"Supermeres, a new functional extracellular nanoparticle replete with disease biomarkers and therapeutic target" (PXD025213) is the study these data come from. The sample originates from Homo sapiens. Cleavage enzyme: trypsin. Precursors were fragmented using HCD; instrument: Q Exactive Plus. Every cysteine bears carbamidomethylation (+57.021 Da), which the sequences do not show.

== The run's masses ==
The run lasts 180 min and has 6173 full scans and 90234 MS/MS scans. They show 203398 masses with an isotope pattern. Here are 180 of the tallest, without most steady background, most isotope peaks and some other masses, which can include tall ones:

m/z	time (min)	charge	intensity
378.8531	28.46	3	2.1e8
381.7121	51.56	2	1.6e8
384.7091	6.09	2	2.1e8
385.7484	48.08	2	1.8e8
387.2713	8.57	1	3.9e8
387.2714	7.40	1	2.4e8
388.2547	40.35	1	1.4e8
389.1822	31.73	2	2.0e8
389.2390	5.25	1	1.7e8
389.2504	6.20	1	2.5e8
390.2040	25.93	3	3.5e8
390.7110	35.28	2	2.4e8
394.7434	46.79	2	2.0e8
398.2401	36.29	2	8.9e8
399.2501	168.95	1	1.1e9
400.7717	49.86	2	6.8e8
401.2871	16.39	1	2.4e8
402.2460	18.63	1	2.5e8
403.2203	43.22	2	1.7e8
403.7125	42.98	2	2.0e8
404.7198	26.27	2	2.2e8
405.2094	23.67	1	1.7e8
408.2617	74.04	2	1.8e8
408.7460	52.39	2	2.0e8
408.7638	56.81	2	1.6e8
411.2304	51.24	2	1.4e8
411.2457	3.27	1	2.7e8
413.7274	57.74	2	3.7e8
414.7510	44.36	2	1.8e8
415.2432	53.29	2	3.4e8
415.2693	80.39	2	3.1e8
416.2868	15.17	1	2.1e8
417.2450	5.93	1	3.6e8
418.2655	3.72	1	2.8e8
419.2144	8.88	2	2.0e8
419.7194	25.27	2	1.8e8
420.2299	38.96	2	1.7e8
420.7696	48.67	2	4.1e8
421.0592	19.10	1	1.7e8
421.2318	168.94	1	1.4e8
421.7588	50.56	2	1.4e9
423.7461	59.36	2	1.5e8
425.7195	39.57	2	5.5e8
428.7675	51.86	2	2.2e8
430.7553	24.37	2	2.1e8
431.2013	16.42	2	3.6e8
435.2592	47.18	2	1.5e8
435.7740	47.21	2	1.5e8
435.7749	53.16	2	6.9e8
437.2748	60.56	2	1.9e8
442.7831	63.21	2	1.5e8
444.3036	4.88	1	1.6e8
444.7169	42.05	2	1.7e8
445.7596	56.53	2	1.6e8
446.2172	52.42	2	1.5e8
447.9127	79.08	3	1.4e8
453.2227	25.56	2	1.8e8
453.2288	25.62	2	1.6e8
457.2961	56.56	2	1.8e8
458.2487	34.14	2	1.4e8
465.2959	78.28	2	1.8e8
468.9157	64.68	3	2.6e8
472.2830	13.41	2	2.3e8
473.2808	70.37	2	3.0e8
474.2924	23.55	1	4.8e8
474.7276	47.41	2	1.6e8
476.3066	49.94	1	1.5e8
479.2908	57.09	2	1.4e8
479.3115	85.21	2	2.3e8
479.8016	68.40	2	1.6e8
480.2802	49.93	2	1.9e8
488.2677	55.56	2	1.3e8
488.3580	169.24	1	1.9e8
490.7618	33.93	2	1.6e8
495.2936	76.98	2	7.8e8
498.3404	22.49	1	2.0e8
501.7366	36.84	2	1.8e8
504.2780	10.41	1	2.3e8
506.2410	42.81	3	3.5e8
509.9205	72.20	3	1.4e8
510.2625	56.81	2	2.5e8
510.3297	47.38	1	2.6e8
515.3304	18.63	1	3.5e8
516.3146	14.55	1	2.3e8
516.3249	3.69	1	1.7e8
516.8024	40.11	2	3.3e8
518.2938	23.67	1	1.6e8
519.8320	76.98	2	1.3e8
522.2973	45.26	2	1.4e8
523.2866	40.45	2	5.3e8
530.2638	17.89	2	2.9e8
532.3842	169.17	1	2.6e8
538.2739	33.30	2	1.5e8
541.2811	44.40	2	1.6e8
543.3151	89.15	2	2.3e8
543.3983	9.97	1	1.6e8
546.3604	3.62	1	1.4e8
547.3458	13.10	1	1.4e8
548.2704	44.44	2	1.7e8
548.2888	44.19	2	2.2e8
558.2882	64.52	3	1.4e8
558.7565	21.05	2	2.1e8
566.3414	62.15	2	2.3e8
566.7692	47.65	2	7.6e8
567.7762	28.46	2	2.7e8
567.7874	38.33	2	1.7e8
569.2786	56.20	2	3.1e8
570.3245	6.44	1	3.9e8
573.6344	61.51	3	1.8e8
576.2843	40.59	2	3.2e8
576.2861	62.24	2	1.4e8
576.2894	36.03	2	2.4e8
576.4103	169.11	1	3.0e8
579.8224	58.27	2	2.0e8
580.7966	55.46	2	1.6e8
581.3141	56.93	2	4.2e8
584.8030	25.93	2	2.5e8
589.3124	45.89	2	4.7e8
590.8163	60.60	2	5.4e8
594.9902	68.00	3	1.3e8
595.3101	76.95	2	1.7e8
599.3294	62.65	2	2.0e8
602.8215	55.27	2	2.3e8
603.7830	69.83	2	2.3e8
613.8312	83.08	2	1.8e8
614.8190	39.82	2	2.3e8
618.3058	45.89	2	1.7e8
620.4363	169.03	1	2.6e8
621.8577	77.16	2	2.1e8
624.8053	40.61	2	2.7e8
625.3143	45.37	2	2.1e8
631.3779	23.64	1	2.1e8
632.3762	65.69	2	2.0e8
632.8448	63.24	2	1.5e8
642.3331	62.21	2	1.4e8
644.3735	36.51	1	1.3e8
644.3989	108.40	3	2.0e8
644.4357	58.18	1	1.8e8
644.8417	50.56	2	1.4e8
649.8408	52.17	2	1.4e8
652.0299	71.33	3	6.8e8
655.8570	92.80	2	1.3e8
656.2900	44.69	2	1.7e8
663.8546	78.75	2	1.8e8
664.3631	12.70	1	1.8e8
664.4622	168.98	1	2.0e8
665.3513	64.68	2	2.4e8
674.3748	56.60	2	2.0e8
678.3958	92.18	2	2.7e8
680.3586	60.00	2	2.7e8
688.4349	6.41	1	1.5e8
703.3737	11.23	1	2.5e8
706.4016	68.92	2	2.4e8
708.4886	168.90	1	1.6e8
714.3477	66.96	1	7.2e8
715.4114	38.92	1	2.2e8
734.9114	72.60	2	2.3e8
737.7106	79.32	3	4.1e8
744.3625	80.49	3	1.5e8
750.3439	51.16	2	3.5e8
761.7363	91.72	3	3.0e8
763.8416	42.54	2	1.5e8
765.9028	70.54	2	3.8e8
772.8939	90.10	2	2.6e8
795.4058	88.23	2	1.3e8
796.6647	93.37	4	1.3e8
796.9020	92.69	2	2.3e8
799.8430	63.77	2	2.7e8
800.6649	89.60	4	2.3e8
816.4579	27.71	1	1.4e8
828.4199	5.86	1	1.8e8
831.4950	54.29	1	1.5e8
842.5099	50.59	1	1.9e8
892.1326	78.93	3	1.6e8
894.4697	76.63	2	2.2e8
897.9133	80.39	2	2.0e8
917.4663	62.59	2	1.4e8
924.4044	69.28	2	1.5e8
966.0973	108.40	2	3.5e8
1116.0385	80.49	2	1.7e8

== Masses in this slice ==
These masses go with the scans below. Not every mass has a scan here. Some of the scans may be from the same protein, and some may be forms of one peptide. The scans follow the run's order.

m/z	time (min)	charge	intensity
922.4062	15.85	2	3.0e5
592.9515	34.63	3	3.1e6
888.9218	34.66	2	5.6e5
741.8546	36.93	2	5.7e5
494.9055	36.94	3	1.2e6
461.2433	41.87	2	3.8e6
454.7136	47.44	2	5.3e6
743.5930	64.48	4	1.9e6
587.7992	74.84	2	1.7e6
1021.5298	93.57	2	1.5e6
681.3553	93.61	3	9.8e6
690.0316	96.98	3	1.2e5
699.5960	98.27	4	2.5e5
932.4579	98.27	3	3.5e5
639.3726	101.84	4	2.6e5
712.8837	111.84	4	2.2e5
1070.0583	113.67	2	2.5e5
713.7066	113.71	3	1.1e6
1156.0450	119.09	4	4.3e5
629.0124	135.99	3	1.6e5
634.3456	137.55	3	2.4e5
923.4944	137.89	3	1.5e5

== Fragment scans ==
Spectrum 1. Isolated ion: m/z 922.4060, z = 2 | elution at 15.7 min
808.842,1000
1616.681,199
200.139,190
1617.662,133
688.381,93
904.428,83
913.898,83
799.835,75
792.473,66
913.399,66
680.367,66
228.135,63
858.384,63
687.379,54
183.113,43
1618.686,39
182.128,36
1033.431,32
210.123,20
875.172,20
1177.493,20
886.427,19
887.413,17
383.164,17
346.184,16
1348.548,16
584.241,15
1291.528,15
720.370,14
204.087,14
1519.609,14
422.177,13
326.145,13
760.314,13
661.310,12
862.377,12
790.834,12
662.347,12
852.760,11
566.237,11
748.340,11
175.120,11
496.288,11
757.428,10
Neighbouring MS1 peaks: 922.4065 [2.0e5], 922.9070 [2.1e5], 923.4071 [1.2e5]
Peak annotations:
- y1 +R, 175.120
- y4 +GGG, 346.184
- y9, 661.310
- y10 +S, 748.340
- y12 +GG, 862.377
- y15 +GGG, 1033.431
- y17 +GS, 1177.493
- y19 +GG, 1291.528
- y20 +G, 1348.548
- y23 +GGG, 1519.609
- y23^2, 760.314
- y24 +P, 1616.681
- y24^2, 808.842
- y25^2 +V, 858.384
- b2 +QV, 228.135
- y24-H2O^2, 799.835
- b2-H2O, 210.123
- a2, 200.139
- precursor-H2O^2, 913.399
- precursor-NH3^2, 913.898
- int(PGGGG), 326.145
- int(PGGGGG), 383.164
Assignment: QVPGGGGGGGSGGGGGSGGGGSGGGR (fairly high, 90%)

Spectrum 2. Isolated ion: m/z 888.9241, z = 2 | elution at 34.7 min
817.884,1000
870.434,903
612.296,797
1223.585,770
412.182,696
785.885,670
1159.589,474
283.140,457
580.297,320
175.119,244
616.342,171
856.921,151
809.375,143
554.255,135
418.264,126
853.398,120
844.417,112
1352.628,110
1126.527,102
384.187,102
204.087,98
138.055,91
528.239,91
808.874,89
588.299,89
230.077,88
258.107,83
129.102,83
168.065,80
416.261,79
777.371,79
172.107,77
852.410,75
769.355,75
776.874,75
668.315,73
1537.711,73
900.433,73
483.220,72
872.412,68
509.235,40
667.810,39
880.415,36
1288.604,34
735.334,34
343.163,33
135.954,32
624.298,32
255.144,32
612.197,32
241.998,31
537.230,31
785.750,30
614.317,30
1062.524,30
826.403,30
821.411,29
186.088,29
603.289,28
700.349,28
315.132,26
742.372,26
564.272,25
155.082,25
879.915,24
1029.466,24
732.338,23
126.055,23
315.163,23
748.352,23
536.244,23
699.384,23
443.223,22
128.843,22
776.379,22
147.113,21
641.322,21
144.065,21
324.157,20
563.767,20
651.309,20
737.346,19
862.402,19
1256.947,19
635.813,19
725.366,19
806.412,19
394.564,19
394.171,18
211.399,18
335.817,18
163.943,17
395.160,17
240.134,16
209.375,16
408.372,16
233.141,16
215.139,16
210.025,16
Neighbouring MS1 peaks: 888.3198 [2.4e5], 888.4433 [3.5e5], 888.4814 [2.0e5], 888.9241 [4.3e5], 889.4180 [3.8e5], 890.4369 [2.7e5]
Peak annotations:
- y1 +R, 175.119
- y3 +LQ, 416.261
- y5 +AE, 616.342
- y7 +HM(ox), 900.433
- y8 +E, 1029.466
- y9 +P, 1126.527
- y9^2, 563.767
- y10 +P, 1223.585
- y10^2, 612.296
- y11 +E, 1352.628
- y13 +GQ, 1537.711
- y13^2, 769.355
- y14^2 +P, 817.884
- y15^2 +A, 853.398
- b3 +AAP, 240.134
- b6 +GQE, 554.255
- b7 +P, 651.309
- b8 +P, 748.352
- y9-CH4SO, 1062.524
- y10-CH4SO, 1159.589
- y10-CH4SO^2, 580.297
- y10-H2O^2, 603.289
- y11-H2O^2, 667.810
- y12-NH3^2, 732.338
- y14-CH4SO^2, 785.885
- y14-H2O^2, 808.874
- y14-NH3^2, 809.375
- b6-H2O, 536.244
- b6-NH3, 537.230
- precursor-CH4SO^2, 856.921
- precursor-H2O^2, 879.915
- precursor-NH3^2, 880.415
- int(PG), 155.082
- int(GQ), 186.088
- int(QE), 258.107
- int(PGQ), 283.140
- int(GQE), 315.132
- int(EPP), 324.157
- int(PGQE), 412.182
- int(PGQEP), 509.235
- y9^2 13C, 564.272
Assignment: AAPGQEPPEHM(ox)AELQR (high, 99%)

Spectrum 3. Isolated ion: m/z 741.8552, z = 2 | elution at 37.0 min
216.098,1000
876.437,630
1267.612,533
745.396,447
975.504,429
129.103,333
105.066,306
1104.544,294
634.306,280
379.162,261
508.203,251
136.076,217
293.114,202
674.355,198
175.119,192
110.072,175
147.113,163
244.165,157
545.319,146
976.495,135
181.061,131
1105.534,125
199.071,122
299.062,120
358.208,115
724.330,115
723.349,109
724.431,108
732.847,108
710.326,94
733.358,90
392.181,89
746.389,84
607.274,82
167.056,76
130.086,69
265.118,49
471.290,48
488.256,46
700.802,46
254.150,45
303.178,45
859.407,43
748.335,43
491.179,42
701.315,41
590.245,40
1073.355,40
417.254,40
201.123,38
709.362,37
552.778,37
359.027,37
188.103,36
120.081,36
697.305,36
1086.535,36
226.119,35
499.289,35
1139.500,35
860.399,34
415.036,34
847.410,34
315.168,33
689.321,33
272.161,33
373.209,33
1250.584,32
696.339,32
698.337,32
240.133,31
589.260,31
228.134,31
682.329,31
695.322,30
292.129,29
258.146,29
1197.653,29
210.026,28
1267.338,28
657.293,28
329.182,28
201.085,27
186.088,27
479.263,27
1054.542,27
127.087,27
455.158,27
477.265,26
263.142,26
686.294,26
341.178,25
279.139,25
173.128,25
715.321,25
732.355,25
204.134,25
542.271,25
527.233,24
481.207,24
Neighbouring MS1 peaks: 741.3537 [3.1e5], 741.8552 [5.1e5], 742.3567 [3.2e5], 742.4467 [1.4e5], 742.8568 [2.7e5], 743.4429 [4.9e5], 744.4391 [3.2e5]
Peak annotations:
- y1 +K, 147.113
- y3 +NR, 417.254
- y4 +Q, 545.319
- y5 +E, 674.355
- y6 +A, 745.396
- y7 +M, 876.437
- y8 +V, 975.504
- y8^2, 488.256
- y9 +E, 1104.544
- y9^2, 552.778
- y10 +Y, 1267.612
- y10^2, 634.306
- y11^2 +Q, 698.337
- b2 +SQ, 216.098
- b3 +Y, 379.162
- b4 +E, 508.203
- b5 +V, 607.274
- y1-H2O, 129.103
- y1-NH3, 130.086
- y7-NH3, 859.407
- y9-H2O, 1086.535
- y10-NH3, 1250.584
- b2-NH3, 199.071
- b4-NH3, 491.179
- b5-H2O, 589.260
- b5-NH3, 590.245
- a2, 188.103
- precursor-H2O^2, 732.847
- int(AE), 201.085
- int(YE-CO), 265.118
- int(QY), 292.129
- int(YE), 293.114
- int(YEV), 392.181
- imm(Y), 136.076
Assignment: SQYEVMAEQNRK (high, 99%)

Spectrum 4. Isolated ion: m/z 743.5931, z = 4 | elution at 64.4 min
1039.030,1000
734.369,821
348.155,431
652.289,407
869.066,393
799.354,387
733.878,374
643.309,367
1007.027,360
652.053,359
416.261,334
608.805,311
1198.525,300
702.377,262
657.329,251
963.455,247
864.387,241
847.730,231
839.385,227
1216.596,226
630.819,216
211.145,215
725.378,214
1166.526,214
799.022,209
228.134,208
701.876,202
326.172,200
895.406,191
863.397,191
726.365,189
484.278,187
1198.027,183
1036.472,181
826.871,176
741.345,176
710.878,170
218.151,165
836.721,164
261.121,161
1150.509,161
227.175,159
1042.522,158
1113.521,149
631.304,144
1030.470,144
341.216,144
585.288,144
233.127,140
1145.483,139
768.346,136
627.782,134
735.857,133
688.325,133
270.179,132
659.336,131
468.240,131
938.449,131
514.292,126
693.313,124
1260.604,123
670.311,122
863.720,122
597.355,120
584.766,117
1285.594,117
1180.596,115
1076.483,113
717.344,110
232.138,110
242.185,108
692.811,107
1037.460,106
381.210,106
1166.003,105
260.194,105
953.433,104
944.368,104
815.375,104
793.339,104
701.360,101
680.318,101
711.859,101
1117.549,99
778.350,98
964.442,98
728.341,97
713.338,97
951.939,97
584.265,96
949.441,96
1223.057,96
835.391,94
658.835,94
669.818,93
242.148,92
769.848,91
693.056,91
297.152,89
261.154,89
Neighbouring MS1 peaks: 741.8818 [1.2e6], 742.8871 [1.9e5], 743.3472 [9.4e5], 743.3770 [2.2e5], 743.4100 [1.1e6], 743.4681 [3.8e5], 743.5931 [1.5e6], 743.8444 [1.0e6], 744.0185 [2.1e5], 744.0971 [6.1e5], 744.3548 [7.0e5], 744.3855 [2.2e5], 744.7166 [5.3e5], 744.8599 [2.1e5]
Peak annotations:
- y2 +AK, 218.151
- y3 +Y, 381.210
- y4 +S, 468.240
- y5 +Y, 631.304
- y6 +G, 688.325
- y7 +F, 835.391
- y8 +N, 949.441
- y9 +S, 1036.472
- y10 +N, 1150.509
- y12^2 +PH, 692.811
- y13^2 +P, 741.345
- y14^2 +G, 769.848
- y15^2 +N, 826.871
- y16^2 +H, 895.406
- y17^2 +I, 951.939
- y21^2, 1198.027
- y21^3, 799.022
- y22^3 +I, 836.721
- y23^3 +P, 869.066
- y6-H2O, 670.311
- b3-H2O, 348.155
- y12^2 13C, 693.313
- y21^3 13C, 799.354
- y21^2 13C, 1198.525
Assignment: TTYPIDETM(ox)IHNGPPHNSNFGYSYAK at M+1 (high, 98%)

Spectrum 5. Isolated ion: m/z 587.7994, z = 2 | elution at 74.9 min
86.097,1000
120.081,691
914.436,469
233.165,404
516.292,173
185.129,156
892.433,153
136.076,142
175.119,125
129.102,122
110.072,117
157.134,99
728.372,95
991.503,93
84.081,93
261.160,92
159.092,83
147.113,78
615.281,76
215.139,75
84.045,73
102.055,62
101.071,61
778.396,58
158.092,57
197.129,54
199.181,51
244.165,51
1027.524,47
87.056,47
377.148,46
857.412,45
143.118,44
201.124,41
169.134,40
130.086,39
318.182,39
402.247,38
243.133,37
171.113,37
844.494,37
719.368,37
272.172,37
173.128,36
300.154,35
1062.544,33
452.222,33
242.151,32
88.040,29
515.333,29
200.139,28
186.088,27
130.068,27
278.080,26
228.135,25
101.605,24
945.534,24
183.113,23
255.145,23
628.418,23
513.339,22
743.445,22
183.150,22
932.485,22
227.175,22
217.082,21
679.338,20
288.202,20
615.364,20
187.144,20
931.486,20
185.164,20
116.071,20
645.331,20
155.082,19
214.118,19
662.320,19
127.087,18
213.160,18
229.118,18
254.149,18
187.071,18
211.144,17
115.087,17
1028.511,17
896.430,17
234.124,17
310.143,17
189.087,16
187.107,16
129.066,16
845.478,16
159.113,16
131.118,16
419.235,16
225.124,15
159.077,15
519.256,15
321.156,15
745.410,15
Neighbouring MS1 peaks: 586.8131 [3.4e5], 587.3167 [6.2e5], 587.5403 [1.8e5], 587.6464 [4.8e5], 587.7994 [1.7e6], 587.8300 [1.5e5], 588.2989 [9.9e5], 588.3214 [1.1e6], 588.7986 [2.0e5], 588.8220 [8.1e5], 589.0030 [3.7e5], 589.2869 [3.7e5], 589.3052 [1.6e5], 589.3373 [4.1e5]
Peak annotations:
- y1 +R, 175.119
- y3 +NY, 452.222
- y4 +Y, 615.281
- y5 +L, 728.372
- y6 +E, 857.412
- y7 +G, 914.436
- y8 +L, 1027.524
- b2 +FL, 261.160
- b3 +G, 318.182
- y1-NH3, 158.092
- y2-NH3, 321.156
- y7-H2O, 896.430
- a2, 233.165
- int(LG-CO), 143.118
- int(GE-CO), 159.077
- int(LG), 171.113
- int(GE), 187.071
- int(EL-CO), 215.139
- int(EL-H2O), 225.124
- int(EL), 243.133
- int(LGE), 300.154
- imm(E-H2O), 84.045
- imm(L/I), 86.097
- imm(N), 87.056
- imm(E), 102.055
- imm(F), 120.081
- imm(Y), 136.076
Assignment: FLGELYNYR (high, 99%)

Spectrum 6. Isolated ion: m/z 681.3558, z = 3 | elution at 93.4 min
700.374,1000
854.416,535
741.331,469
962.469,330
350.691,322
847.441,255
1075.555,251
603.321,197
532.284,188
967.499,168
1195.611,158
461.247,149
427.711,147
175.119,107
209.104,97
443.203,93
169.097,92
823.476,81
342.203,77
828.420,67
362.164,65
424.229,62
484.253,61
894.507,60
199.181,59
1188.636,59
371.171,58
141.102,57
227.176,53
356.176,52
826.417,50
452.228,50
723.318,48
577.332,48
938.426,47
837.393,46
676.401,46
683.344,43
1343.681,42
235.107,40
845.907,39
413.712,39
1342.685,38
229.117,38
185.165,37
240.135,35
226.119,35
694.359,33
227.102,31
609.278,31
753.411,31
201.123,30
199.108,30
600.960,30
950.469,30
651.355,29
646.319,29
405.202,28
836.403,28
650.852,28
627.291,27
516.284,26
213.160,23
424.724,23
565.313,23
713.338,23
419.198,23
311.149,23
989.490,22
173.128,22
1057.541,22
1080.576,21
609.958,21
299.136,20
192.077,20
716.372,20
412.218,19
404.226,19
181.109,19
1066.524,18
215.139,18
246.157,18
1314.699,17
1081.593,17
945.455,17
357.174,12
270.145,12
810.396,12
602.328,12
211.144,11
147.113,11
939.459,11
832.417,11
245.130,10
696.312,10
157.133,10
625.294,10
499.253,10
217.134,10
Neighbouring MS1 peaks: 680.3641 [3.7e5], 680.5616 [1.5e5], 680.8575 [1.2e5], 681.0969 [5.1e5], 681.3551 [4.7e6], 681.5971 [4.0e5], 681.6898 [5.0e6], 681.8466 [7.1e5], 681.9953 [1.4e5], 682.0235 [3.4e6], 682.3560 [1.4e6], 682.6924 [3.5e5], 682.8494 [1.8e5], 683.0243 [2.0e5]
Peak annotations:
- y1 +R, 175.119
- y2 +A, 246.157
- y4 +SA, 404.226
- y5 +G, 461.247
- y6 +A, 532.284
- y7 +A, 603.321
- y8 +P, 700.374
- y8^2, 350.691
- y9 +F, 847.441
- y9^2, 424.229
- y10 +D, 962.469
- y11 +L, 1075.555
- y12 +I, 1188.636
- b2 +AH, 209.104
- b3 +F, 356.176
- b4 +S, 443.203
- b6 +PS, 627.291
- b7 +N, 741.331
- b7^2, 371.171
- b8 +I, 854.416
- b8^2, 427.711
- b9 +I, 967.499
- b9^2, 484.253
- b10 +L, 1080.576
- b11 +D, 1195.611
- b12 +F, 1342.685
- y8-NH3, 683.344
- y11-H2O, 1057.541
- b6-H2O, 609.278
- b7-H2O, 723.318
- b7-H2O^2, 362.164
- b8-H2O, 836.403
- b8-NH3, 837.393
- b8-NH3^2, 419.198
- b9-NH3, 950.469
- a2, 181.109
- a7, 713.338
- a8, 826.417
- int(PA-CO), 141.102
- int(PA), 169.097
- int(II-CO), 199.181
- int(LD-CO), 201.123
- int(FP-CO), 217.134
- int(II), 227.176
- int(LD), 229.117
- int(FS), 235.107
- int(PAA), 240.135
- int(FP), 245.130
- int(PSN), 299.136
- int(ILD), 342.203
- int(PSNI), 412.218
- b12 13C, 1343.681
Assignment: AHFSPSNIILDFPAAGSAAR (high, 99%)

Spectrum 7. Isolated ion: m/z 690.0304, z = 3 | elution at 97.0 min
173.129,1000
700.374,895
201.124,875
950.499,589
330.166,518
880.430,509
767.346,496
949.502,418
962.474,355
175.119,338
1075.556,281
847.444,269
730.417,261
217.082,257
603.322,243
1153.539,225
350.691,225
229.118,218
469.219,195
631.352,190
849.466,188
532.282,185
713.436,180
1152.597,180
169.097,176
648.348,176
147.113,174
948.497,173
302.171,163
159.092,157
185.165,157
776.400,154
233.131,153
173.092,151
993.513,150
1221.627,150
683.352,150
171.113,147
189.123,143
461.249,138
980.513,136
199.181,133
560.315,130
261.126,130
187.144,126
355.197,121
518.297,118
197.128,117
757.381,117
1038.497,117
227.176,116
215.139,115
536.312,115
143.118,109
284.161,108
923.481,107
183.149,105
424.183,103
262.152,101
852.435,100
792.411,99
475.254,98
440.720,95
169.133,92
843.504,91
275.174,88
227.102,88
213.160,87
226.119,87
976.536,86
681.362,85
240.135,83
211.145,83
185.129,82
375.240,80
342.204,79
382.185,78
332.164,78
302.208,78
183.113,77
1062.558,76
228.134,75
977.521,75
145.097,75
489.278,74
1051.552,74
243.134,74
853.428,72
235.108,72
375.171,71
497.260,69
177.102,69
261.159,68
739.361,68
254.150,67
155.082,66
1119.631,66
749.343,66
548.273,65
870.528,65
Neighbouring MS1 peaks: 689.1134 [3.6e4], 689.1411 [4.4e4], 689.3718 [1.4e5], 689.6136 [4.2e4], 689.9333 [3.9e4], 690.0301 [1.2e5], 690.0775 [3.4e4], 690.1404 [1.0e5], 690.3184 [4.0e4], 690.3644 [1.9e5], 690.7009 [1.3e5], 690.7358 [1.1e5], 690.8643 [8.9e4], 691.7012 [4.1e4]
Relative to scan 6, the neutral mass is about 26.02 Da heavier. Recurring here: that scan's y5, y6, y7, y8, y8^2, y9, y10 and y11. Shifted by that mass, divided by the ion's charge: that scan's b4 to 469.219, b7 to 767.346, b8 to 880.430, b8^2 to 440.720, b9 to 993.513.
Peak annotations:
- y1 +R, 175.119
- y5, 461.249
- y6 +A, 532.282
- y7 +A, 603.322
- y8 +P, 700.374
- y8^2, 350.691
- y9 +F, 847.444
- y10 +D, 962.474
- y11 +L, 1075.556
- b3 +(+26)-AHF, 382.185
- b4 +S, 469.219
- b7 +PSN, 767.346
- b8 +I, 880.430
- b8^2, 440.720
- b9 +I, 993.513
- b9^2, 497.260
- b11 +LD, 1221.627
- y8-NH3, 683.352
- b7-H2O, 749.343
- b7-H2O^2, 375.171
- a8, 852.435
- int(PAA), 240.135
- int(ILD), 342.204
Assignment: (+26)-AHFSPSNIILDFPAAGSAAR (medium, 75%)

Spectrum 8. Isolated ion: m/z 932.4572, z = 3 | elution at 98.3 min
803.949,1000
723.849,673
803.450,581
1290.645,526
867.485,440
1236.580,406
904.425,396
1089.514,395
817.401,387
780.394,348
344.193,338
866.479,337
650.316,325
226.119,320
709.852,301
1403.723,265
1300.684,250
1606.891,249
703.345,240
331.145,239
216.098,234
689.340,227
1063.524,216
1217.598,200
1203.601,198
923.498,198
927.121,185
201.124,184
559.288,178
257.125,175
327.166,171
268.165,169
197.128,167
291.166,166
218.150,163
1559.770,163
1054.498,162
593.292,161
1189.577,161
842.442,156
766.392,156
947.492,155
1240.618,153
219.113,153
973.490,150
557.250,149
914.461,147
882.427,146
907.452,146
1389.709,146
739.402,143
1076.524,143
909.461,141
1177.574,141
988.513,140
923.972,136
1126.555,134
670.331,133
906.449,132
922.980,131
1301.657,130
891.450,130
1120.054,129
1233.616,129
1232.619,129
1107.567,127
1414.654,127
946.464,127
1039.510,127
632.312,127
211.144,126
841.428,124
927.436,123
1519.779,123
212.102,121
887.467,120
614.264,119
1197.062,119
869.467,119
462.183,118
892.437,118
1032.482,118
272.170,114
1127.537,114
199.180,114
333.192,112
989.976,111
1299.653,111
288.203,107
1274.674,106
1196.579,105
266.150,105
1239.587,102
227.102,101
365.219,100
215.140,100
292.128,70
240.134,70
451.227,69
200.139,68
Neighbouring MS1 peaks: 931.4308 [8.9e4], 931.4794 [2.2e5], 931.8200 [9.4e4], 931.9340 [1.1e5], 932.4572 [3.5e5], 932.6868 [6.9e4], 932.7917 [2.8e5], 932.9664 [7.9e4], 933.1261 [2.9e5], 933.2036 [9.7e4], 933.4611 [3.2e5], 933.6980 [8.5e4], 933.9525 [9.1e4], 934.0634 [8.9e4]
Peak annotations:
- y2 +AK, 218.150
- y5 +NNW, 632.312
- y6 +G, 689.340
- y9 +SGA, 904.425
- y10 +Q, 1032.482
- y11 +G, 1089.514
- y12 +F, 1236.580
- y19^2, 1063.524
- y20^2 +L, 1120.054
- y23^2 +FGH, 1290.645
- b3 +SGA, 216.098
- b6 +FGH, 557.250
- b7 +L, 670.331
- b8 +F, 817.401
- b9 +R, 973.490
- b11^2 +PD, 593.292
- b12^2 +N, 650.316
- b13^2 +F, 723.849
- b14 +I, 1559.770
- b14^2, 780.394
- b16^2 +FG, 882.427
- b17^2 +Q, 946.464
- b18^2 +S, 989.976
- b23^2, 1196.579
- y2-H2O, 200.139
- y2-NH3, 201.124
- y19-H2O^2, 1054.498
Assignment: SGAFGHLFRPDNFIFGQSGAGNNWAK (high, 99%)

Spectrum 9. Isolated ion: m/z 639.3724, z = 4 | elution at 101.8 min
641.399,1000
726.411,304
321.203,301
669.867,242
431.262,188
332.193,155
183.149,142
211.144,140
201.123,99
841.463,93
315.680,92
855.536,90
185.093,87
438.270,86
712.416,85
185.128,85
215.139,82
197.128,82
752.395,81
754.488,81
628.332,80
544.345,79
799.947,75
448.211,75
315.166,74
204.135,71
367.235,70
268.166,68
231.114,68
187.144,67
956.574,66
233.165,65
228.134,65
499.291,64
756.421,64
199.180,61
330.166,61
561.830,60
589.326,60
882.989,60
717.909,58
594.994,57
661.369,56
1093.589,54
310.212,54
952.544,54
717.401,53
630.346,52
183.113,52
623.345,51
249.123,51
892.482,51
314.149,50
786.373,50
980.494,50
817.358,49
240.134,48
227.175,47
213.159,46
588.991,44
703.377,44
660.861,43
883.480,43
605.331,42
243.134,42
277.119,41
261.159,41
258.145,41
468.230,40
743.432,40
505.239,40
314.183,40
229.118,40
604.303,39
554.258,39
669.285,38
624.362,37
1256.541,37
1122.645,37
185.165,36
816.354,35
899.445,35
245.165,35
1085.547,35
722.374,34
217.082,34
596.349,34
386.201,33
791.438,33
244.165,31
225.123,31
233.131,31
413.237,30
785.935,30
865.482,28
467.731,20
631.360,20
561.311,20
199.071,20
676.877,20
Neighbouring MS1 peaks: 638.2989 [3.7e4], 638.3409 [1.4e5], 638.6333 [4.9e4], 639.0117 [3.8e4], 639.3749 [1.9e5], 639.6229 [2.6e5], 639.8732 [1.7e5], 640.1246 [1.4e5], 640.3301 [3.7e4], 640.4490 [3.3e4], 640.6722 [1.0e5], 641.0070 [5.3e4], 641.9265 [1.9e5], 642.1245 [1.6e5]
Peak annotations:
- y2 +GK, 204.135
- y3 +Q, 332.193
- y4 +V, 431.262
- y5 +I, 544.345
- y6 +P, 641.399
- y6^2, 321.203
- y7 +L, 754.488
- y8 +T, 855.536
- y9 +T, 956.574
- b3 +KQE, 386.201
- b4 +I, 499.291
- b5 +E, 628.332
- b6 +K, 756.421
- b8 +PV, 952.544
- b10 +AV, 1122.645
- b10^2, 561.830
- b12^2 +SE, 669.867
- b13^2 +L, 726.411
- b14^2 +F, 799.947
- y3-H2O, 314.183
- y3-NH3, 315.166
- y6-NH3, 624.362
- b2-NH3, 240.134
- b3-NH3^2, 185.093
- b11-H2O^2, 596.349
- b12-H2O^2, 660.861
- b13-H2O^2, 717.401
- b13-NH3^2, 717.909
- b14-NH3^2, 791.438
- b15-H2O^2, 841.463
- b16-NH3^2, 892.482
- int(LP-CO), 183.149
- int(IV-CO), 185.165
- int(TL-CO), 187.144
- int(PV), 197.128
- int(SE-H2O), 199.071
- int(LP), 211.144
- int(IV), 213.159
- int(TL), 215.139
- int(SE), 217.082
- int(EI-H2O), 225.123
- int(VQ), 228.134
- int(FT-H2O), 231.114
- int(LF-CO), 233.165
- int(EI), 243.134
- int(FT), 249.123
- int(EK), 258.145
- int(LF), 261.159
- int(PVA), 268.166
- int(PIV), 310.212
- int(SEL), 330.166
- int(PVAV), 367.235
- int(TTLP), 413.237
- int(PIVQ), 438.270
- b12-H2O^2 13C, 661.369
Assignment: KQEIEKPVAVSELFTTLPIVQGK (high, 99%)

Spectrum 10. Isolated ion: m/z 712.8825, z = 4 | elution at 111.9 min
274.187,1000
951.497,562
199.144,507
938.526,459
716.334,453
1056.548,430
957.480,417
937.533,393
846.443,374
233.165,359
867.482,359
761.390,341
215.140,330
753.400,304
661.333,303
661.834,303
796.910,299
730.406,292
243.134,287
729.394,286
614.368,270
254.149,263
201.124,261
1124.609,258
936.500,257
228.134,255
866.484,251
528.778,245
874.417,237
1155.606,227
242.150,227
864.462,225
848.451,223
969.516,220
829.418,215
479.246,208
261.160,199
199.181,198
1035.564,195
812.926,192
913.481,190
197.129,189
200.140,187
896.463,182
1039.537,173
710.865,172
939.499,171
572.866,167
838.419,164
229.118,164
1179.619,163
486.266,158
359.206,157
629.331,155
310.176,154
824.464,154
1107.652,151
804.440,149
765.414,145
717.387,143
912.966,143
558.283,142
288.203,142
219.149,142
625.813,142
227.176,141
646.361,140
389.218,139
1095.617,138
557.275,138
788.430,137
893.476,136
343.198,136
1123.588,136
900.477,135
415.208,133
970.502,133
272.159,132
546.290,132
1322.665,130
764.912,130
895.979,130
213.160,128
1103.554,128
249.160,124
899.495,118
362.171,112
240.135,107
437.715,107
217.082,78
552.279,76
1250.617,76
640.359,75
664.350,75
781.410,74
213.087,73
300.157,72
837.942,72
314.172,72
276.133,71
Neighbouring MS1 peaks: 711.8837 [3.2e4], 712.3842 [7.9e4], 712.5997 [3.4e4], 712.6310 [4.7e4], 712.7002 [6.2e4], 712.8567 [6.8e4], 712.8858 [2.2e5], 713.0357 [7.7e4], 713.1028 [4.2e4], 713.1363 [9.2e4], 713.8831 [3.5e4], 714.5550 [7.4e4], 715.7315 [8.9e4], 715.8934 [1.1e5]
Peak annotations:
- y2 +VR, 274.187
- y3 +D, 389.218
- y4 +P, 486.266
- y5 +K, 614.368
- y6 +D, 729.394
- y8 +GI, 899.495
- y10 +GM(ox), 1103.554
- y10^2, 552.279
- y11 +F, 1250.617
- y11^2, 625.813
- y12^2 +A, 661.333
- y13^2 +V, 710.865
- y14^2 +T, 761.390
- y15^2 +A, 796.910
- y16^2 +V, 846.443
- y17^2 +V, 895.979
- b6, 716.334
- b7 +I, 829.418
- b7^2, 415.208
- b8 +Q, 957.480
- b8^2, 479.246
- b9 +V, 1056.548
- b9^2, 528.778
- b10 +V, 1155.606
- y7-H2O, 824.464
- y12-CH4SO^2, 629.331
- y15-CH4SO^2, 764.912
- y18-H2O^2, 936.500
- int(VAT-H2O), 254.149
- int(VAT), 272.159
- int(AFG), 276.133
- int(ATVA), 343.198
- y12^2 13C, 661.834
- y15-CH4SO^2 13C, 765.414
Assignment: KWSANEIQVVVATVAFGM(ox)GIDKPDVR at M+2 (high, 99%)

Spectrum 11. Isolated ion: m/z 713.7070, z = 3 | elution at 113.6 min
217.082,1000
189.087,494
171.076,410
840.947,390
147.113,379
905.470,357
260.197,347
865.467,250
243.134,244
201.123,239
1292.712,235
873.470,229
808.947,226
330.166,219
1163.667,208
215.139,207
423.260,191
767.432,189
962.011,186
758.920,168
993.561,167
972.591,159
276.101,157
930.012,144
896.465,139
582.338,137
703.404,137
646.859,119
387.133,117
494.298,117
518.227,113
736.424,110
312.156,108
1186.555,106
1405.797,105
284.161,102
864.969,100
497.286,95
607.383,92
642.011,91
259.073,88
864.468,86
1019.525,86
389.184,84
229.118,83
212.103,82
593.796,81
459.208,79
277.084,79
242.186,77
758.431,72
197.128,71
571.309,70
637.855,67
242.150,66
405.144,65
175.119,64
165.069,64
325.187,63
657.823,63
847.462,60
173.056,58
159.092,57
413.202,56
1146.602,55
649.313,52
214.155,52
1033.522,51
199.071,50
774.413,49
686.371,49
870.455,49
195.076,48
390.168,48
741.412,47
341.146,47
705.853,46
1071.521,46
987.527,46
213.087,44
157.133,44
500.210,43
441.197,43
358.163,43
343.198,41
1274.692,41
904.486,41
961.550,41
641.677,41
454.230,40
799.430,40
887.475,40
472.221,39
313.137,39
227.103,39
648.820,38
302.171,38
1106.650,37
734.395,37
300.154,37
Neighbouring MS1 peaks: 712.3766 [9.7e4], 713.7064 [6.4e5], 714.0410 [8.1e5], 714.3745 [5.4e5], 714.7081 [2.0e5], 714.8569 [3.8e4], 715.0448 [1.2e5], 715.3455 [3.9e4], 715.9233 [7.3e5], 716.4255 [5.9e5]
Peak annotations:
- y1 +K, 147.113
- y2 +L, 260.197
- y3 +Y, 423.260
- y4 +A, 494.298
- y5 +L, 607.383
- y6 +E, 736.424
- y7 +E, 865.467
- y8 +K, 993.561
- y8^2, 497.286
- y9 +L, 1106.650
- y10 +G, 1163.667
- y10^2, 582.338
- y11 +E, 1292.712
- y11^2, 646.859
- y12 +I, 1405.797
- y12^2, 703.404
- y13^2 +Q, 767.432
- y14^2 +M(ox), 840.947
- y15^2 +E, 905.470
- y16^2 +L, 962.011
- y16^3, 641.677
- y17^2 +D, 1019.525
- b2 +TD, 217.082
- b3 +L, 330.166
- b4 +E, 459.208
- y2-H2O, 242.186
- y7-H2O, 847.462
- y11-H2O, 1274.692
- y11-H2O^2, 637.855
- y13-H2O^2, 758.431
- y13-NH3^2, 758.920
- y14-CH4SO^2, 808.947
- y15-CH4SO^2, 873.470
- y15-H2O^2, 896.465
- y16-CH4SO^2, 930.012
- y17-CH4SO^2, 987.527
- b2-H2O, 199.071
- b3-H2O, 312.156
- b4-H2O, 441.197
- a2, 189.087
- a3, 302.171
- int(DL-CO), 201.123
- int(QI-CO), 214.155
- int(LE-CO), 215.139
- int(DL), 229.118
- int(QI), 242.150
- int(LE), 243.134
- int(EM(ox)-H2O), 259.073
- int(M(ox)Q), 276.101
- int(EM(ox)), 277.084
- int(IEG), 300.154
- int(DLE), 358.163
- int(EM(ox)Q-H2O), 387.133
- int(M(ox)QI), 389.184
- int(LEM(ox)), 390.168
- int(EM(ox)Q), 405.144
- int(LEM(ox)Q), 518.227
- y16^3 13C, 642.011
Assignment: TDLEM(ox)QIEGLKEELAYLK (high, 99%)

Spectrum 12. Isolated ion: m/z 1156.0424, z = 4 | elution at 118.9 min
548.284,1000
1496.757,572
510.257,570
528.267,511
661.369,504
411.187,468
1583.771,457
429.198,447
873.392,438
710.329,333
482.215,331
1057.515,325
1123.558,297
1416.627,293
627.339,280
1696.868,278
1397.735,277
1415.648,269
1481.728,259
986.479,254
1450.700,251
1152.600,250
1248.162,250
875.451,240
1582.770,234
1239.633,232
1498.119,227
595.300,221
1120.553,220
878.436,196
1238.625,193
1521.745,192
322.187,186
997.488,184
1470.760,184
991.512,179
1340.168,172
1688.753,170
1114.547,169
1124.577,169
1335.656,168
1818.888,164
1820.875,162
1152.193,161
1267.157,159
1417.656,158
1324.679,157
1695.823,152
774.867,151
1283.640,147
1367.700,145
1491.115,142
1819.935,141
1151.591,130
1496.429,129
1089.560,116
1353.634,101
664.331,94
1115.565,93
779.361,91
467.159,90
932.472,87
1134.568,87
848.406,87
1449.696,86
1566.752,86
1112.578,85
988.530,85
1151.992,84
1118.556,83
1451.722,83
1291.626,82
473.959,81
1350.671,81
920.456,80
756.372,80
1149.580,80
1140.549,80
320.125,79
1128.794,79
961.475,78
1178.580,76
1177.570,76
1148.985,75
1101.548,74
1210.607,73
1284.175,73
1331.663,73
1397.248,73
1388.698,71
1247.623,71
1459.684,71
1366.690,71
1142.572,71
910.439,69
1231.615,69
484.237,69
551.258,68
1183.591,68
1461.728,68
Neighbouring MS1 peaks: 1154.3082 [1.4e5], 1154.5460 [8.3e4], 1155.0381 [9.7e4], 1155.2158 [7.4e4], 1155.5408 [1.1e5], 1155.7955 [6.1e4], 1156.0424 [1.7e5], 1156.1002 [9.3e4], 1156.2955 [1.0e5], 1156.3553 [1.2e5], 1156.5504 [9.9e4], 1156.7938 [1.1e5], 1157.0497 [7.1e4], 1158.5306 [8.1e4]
Peak annotations: no assignments
Assignment: unidentified

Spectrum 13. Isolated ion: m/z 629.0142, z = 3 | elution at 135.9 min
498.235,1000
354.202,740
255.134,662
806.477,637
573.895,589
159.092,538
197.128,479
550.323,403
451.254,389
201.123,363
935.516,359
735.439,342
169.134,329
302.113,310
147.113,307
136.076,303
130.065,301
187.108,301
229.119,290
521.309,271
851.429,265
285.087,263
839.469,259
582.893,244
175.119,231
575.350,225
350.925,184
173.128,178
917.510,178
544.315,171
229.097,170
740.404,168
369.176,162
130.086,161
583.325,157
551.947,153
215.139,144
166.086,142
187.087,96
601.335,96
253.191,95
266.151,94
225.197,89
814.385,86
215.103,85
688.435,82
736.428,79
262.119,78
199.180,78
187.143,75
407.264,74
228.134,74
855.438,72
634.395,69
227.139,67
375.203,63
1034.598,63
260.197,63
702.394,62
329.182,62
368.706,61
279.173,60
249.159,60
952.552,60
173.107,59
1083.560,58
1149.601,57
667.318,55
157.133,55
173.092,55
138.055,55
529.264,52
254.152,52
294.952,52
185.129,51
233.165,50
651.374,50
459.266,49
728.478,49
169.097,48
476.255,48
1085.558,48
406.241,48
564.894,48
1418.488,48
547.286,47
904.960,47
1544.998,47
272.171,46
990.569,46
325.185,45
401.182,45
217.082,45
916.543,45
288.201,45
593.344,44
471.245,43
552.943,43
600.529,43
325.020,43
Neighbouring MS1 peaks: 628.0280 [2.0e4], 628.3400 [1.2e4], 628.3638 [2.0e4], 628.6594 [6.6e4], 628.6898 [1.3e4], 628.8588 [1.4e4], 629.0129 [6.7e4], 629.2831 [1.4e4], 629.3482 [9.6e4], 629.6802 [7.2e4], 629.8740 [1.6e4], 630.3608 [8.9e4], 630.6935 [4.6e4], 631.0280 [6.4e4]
Peak annotations:
- y1 +K, 147.113
- y2 +L, 260.197
- y3 +F, 407.264
- y4 +N, 521.309
- y5 +L, 634.395
- y6 +T, 735.439
- y7 +A, 806.477
- y8 +E, 935.516
- y9 +V, 1034.598
- y10 +D, 1149.601
- b2 +(+26)-LD, 255.134
- b3 +V, 354.202
- b4 +P, 451.254
- b5 +V, 550.323
- b7 +WD, 851.429
- y1-NH3, 130.086
- y8-H2O, 917.510
- a2, 227.139
- int(TLN), 329.182
- int(LNF), 375.203
- int(VWD), 401.182
- int(PVWD), 498.235
- imm(W), 159.092
Assignment: (+26)-LDVPVWDVEATLNFLK (fairly high, 90%)

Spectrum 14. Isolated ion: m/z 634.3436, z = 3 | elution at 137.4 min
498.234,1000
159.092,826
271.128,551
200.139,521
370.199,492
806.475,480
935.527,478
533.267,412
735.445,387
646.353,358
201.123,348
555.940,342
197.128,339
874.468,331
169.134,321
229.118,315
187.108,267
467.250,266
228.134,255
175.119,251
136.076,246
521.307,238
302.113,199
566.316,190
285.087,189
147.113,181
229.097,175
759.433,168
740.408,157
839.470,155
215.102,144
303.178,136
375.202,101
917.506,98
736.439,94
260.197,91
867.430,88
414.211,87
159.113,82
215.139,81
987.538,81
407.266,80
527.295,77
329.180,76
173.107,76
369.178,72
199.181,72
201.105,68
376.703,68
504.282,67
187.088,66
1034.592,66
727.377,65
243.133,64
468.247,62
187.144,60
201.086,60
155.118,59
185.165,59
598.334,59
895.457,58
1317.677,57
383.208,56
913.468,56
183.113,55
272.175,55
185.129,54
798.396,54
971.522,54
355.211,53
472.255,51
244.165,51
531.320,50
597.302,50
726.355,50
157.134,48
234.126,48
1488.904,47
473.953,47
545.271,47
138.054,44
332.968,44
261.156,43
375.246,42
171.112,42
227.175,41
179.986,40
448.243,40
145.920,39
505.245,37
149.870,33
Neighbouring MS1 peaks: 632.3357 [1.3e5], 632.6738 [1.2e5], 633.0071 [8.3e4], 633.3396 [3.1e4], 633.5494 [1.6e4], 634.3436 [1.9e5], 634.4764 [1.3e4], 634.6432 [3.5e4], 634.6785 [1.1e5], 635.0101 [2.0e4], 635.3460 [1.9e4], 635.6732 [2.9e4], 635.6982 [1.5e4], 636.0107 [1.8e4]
Compared with scan 13, the neutral mass is about 15.99 Da heavier. Recurring here: scan 13's y1, y2, y3, y4, y6, y7, y8 and y9. Moved by the same mass: scan 13's b2 to 271.128, b3 to 370.199, b4 to 467.250, b5 to 566.316, b7 to 867.430.
Peak annotations:
- y1 +K, 147.113
- y2 +L, 260.197
- y3 +F, 407.266
- y4 +N, 521.307
- y4^2, 261.156
- y6 +TL, 735.445
- y7 +A, 806.475
- y8 +E, 935.527
- y9 +V, 1034.592
- b2 +(ac)-LD, 271.128
- b3 +V, 370.199
- b4 +P, 467.250
- b5 +V, 566.316
- b7 +WD, 867.430
- y4-NH3, 504.282
- y8-H2O, 917.506
- y11-H2O, 1317.677
- a2, 243.133
- int(TLN), 329.180
- int(LNF), 375.202
- int(PVW), 383.208
- int(PVWD), 498.234
- int(PVWDV), 597.302
- imm(W), 159.092
Assignment: (ac)-LDVPVWDVEATLNFLK (fairly high, 90%)

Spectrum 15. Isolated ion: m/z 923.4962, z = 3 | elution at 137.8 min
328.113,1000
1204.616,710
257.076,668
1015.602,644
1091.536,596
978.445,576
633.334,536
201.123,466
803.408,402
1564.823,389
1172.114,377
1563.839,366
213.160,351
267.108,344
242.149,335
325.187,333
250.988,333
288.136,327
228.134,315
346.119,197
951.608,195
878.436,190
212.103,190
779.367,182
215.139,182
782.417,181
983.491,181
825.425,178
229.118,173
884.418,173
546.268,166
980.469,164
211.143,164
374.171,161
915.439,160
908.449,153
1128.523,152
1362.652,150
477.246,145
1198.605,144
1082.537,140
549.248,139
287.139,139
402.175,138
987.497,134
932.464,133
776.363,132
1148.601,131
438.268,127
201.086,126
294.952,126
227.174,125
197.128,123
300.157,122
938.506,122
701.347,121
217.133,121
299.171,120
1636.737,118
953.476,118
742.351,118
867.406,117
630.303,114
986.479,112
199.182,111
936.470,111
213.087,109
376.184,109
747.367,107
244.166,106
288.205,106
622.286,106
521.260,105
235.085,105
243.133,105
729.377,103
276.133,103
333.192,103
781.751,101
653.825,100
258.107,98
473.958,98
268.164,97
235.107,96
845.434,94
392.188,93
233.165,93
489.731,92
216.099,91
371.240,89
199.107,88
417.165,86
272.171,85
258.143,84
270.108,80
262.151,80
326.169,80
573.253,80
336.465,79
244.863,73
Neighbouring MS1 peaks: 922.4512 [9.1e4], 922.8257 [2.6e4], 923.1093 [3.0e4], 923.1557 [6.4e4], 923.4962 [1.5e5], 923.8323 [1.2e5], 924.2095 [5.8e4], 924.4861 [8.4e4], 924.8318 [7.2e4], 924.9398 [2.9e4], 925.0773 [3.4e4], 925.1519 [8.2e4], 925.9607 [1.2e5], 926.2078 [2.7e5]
Peak annotations:
- y2 +LR, 288.205
- y8^2, 477.246
- y9 +E, 1082.537
- b9, 978.445
- b10 +I, 1091.536
- b11 +L, 1204.616
- y8-NH3, 936.470
Assignment: EFGDSLSLEILQIIKESQQQHGLR (fairly high, 90%)

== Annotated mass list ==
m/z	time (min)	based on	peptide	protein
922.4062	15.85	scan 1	QVPGGGGGGGSGGGGGSGGGGSGGGR	SRP68
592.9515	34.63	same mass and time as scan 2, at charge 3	AAPGQEPPEHM(ox)AELQR	QSOX1
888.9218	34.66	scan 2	AAPGQEPPEHM(ox)AELQR	QSOX1
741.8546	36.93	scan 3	SQYEVMAEQNRK	KRT19 (or a close relative)
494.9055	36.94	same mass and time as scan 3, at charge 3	SQYEVMAEQNRK	KRT19 (or a close relative)
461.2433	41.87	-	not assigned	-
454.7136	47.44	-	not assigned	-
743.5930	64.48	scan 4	TTYPIDETM(ox)IHNGPPHNSNFGYSYAK at M+1	GFUS
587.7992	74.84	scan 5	FLGELYNYR	UPF2
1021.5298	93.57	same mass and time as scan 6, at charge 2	AHFSPSNIILDFPAAGSAAR	QSOX1
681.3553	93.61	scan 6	AHFSPSNIILDFPAAGSAAR	QSOX1
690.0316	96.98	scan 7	(+26)-AHFSPSNIILDFPAAGSAAR (uncertain)	QSOX1, if the peptide is right
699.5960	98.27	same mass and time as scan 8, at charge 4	SGAFGHLFRPDNFIFGQSGAGNNWAK	TUBB3
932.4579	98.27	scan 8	SGAFGHLFRPDNFIFGQSGAGNNWAK	TUBB3
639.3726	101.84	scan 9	KQEIEKPVAVSELFTTLPIVQGK	RPP30
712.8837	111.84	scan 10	KWSANEIQVVVATVAFGM(ox)GIDKPDVR at M+2	RECQL
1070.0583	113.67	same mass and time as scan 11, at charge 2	TDLEM(ox)QIEGLKEELAYLK	KRT19 (or a close relative)
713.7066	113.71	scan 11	TDLEM(ox)QIEGLKEELAYLK	KRT19 (or a close relative)
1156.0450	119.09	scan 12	not assigned	-
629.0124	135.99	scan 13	(+26)-LDVPVWDVEATLNFLK	QSOX1
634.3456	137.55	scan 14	(ac)-LDVPVWDVEATLNFLK	QSOX1
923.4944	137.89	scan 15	EFGDSLSLEILQIIKESQQQHGLR	SRP68

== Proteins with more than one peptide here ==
- Scans 1 and 15: 2 peptides of Signal recognition particle subunit SRP68 (SRP68, Q9UHB9). These scans cover residues 6-31 and 53-76 of its 627 residues.
- Scans 2, 6, 13 and 14: 3 peptides of Sulfhydryl oxidase 1 (QSOX1, O00391). These scans cover residues 517-552 and 615-630 of its 747 residues. Scan 7 may belong here too.
- Scans 3 and 11: 2 peptides of Keratin, type I cytoskeletal 19 (KRT19, P08727). These scans cover residues 198-215 and 254-265 of its 400 residues.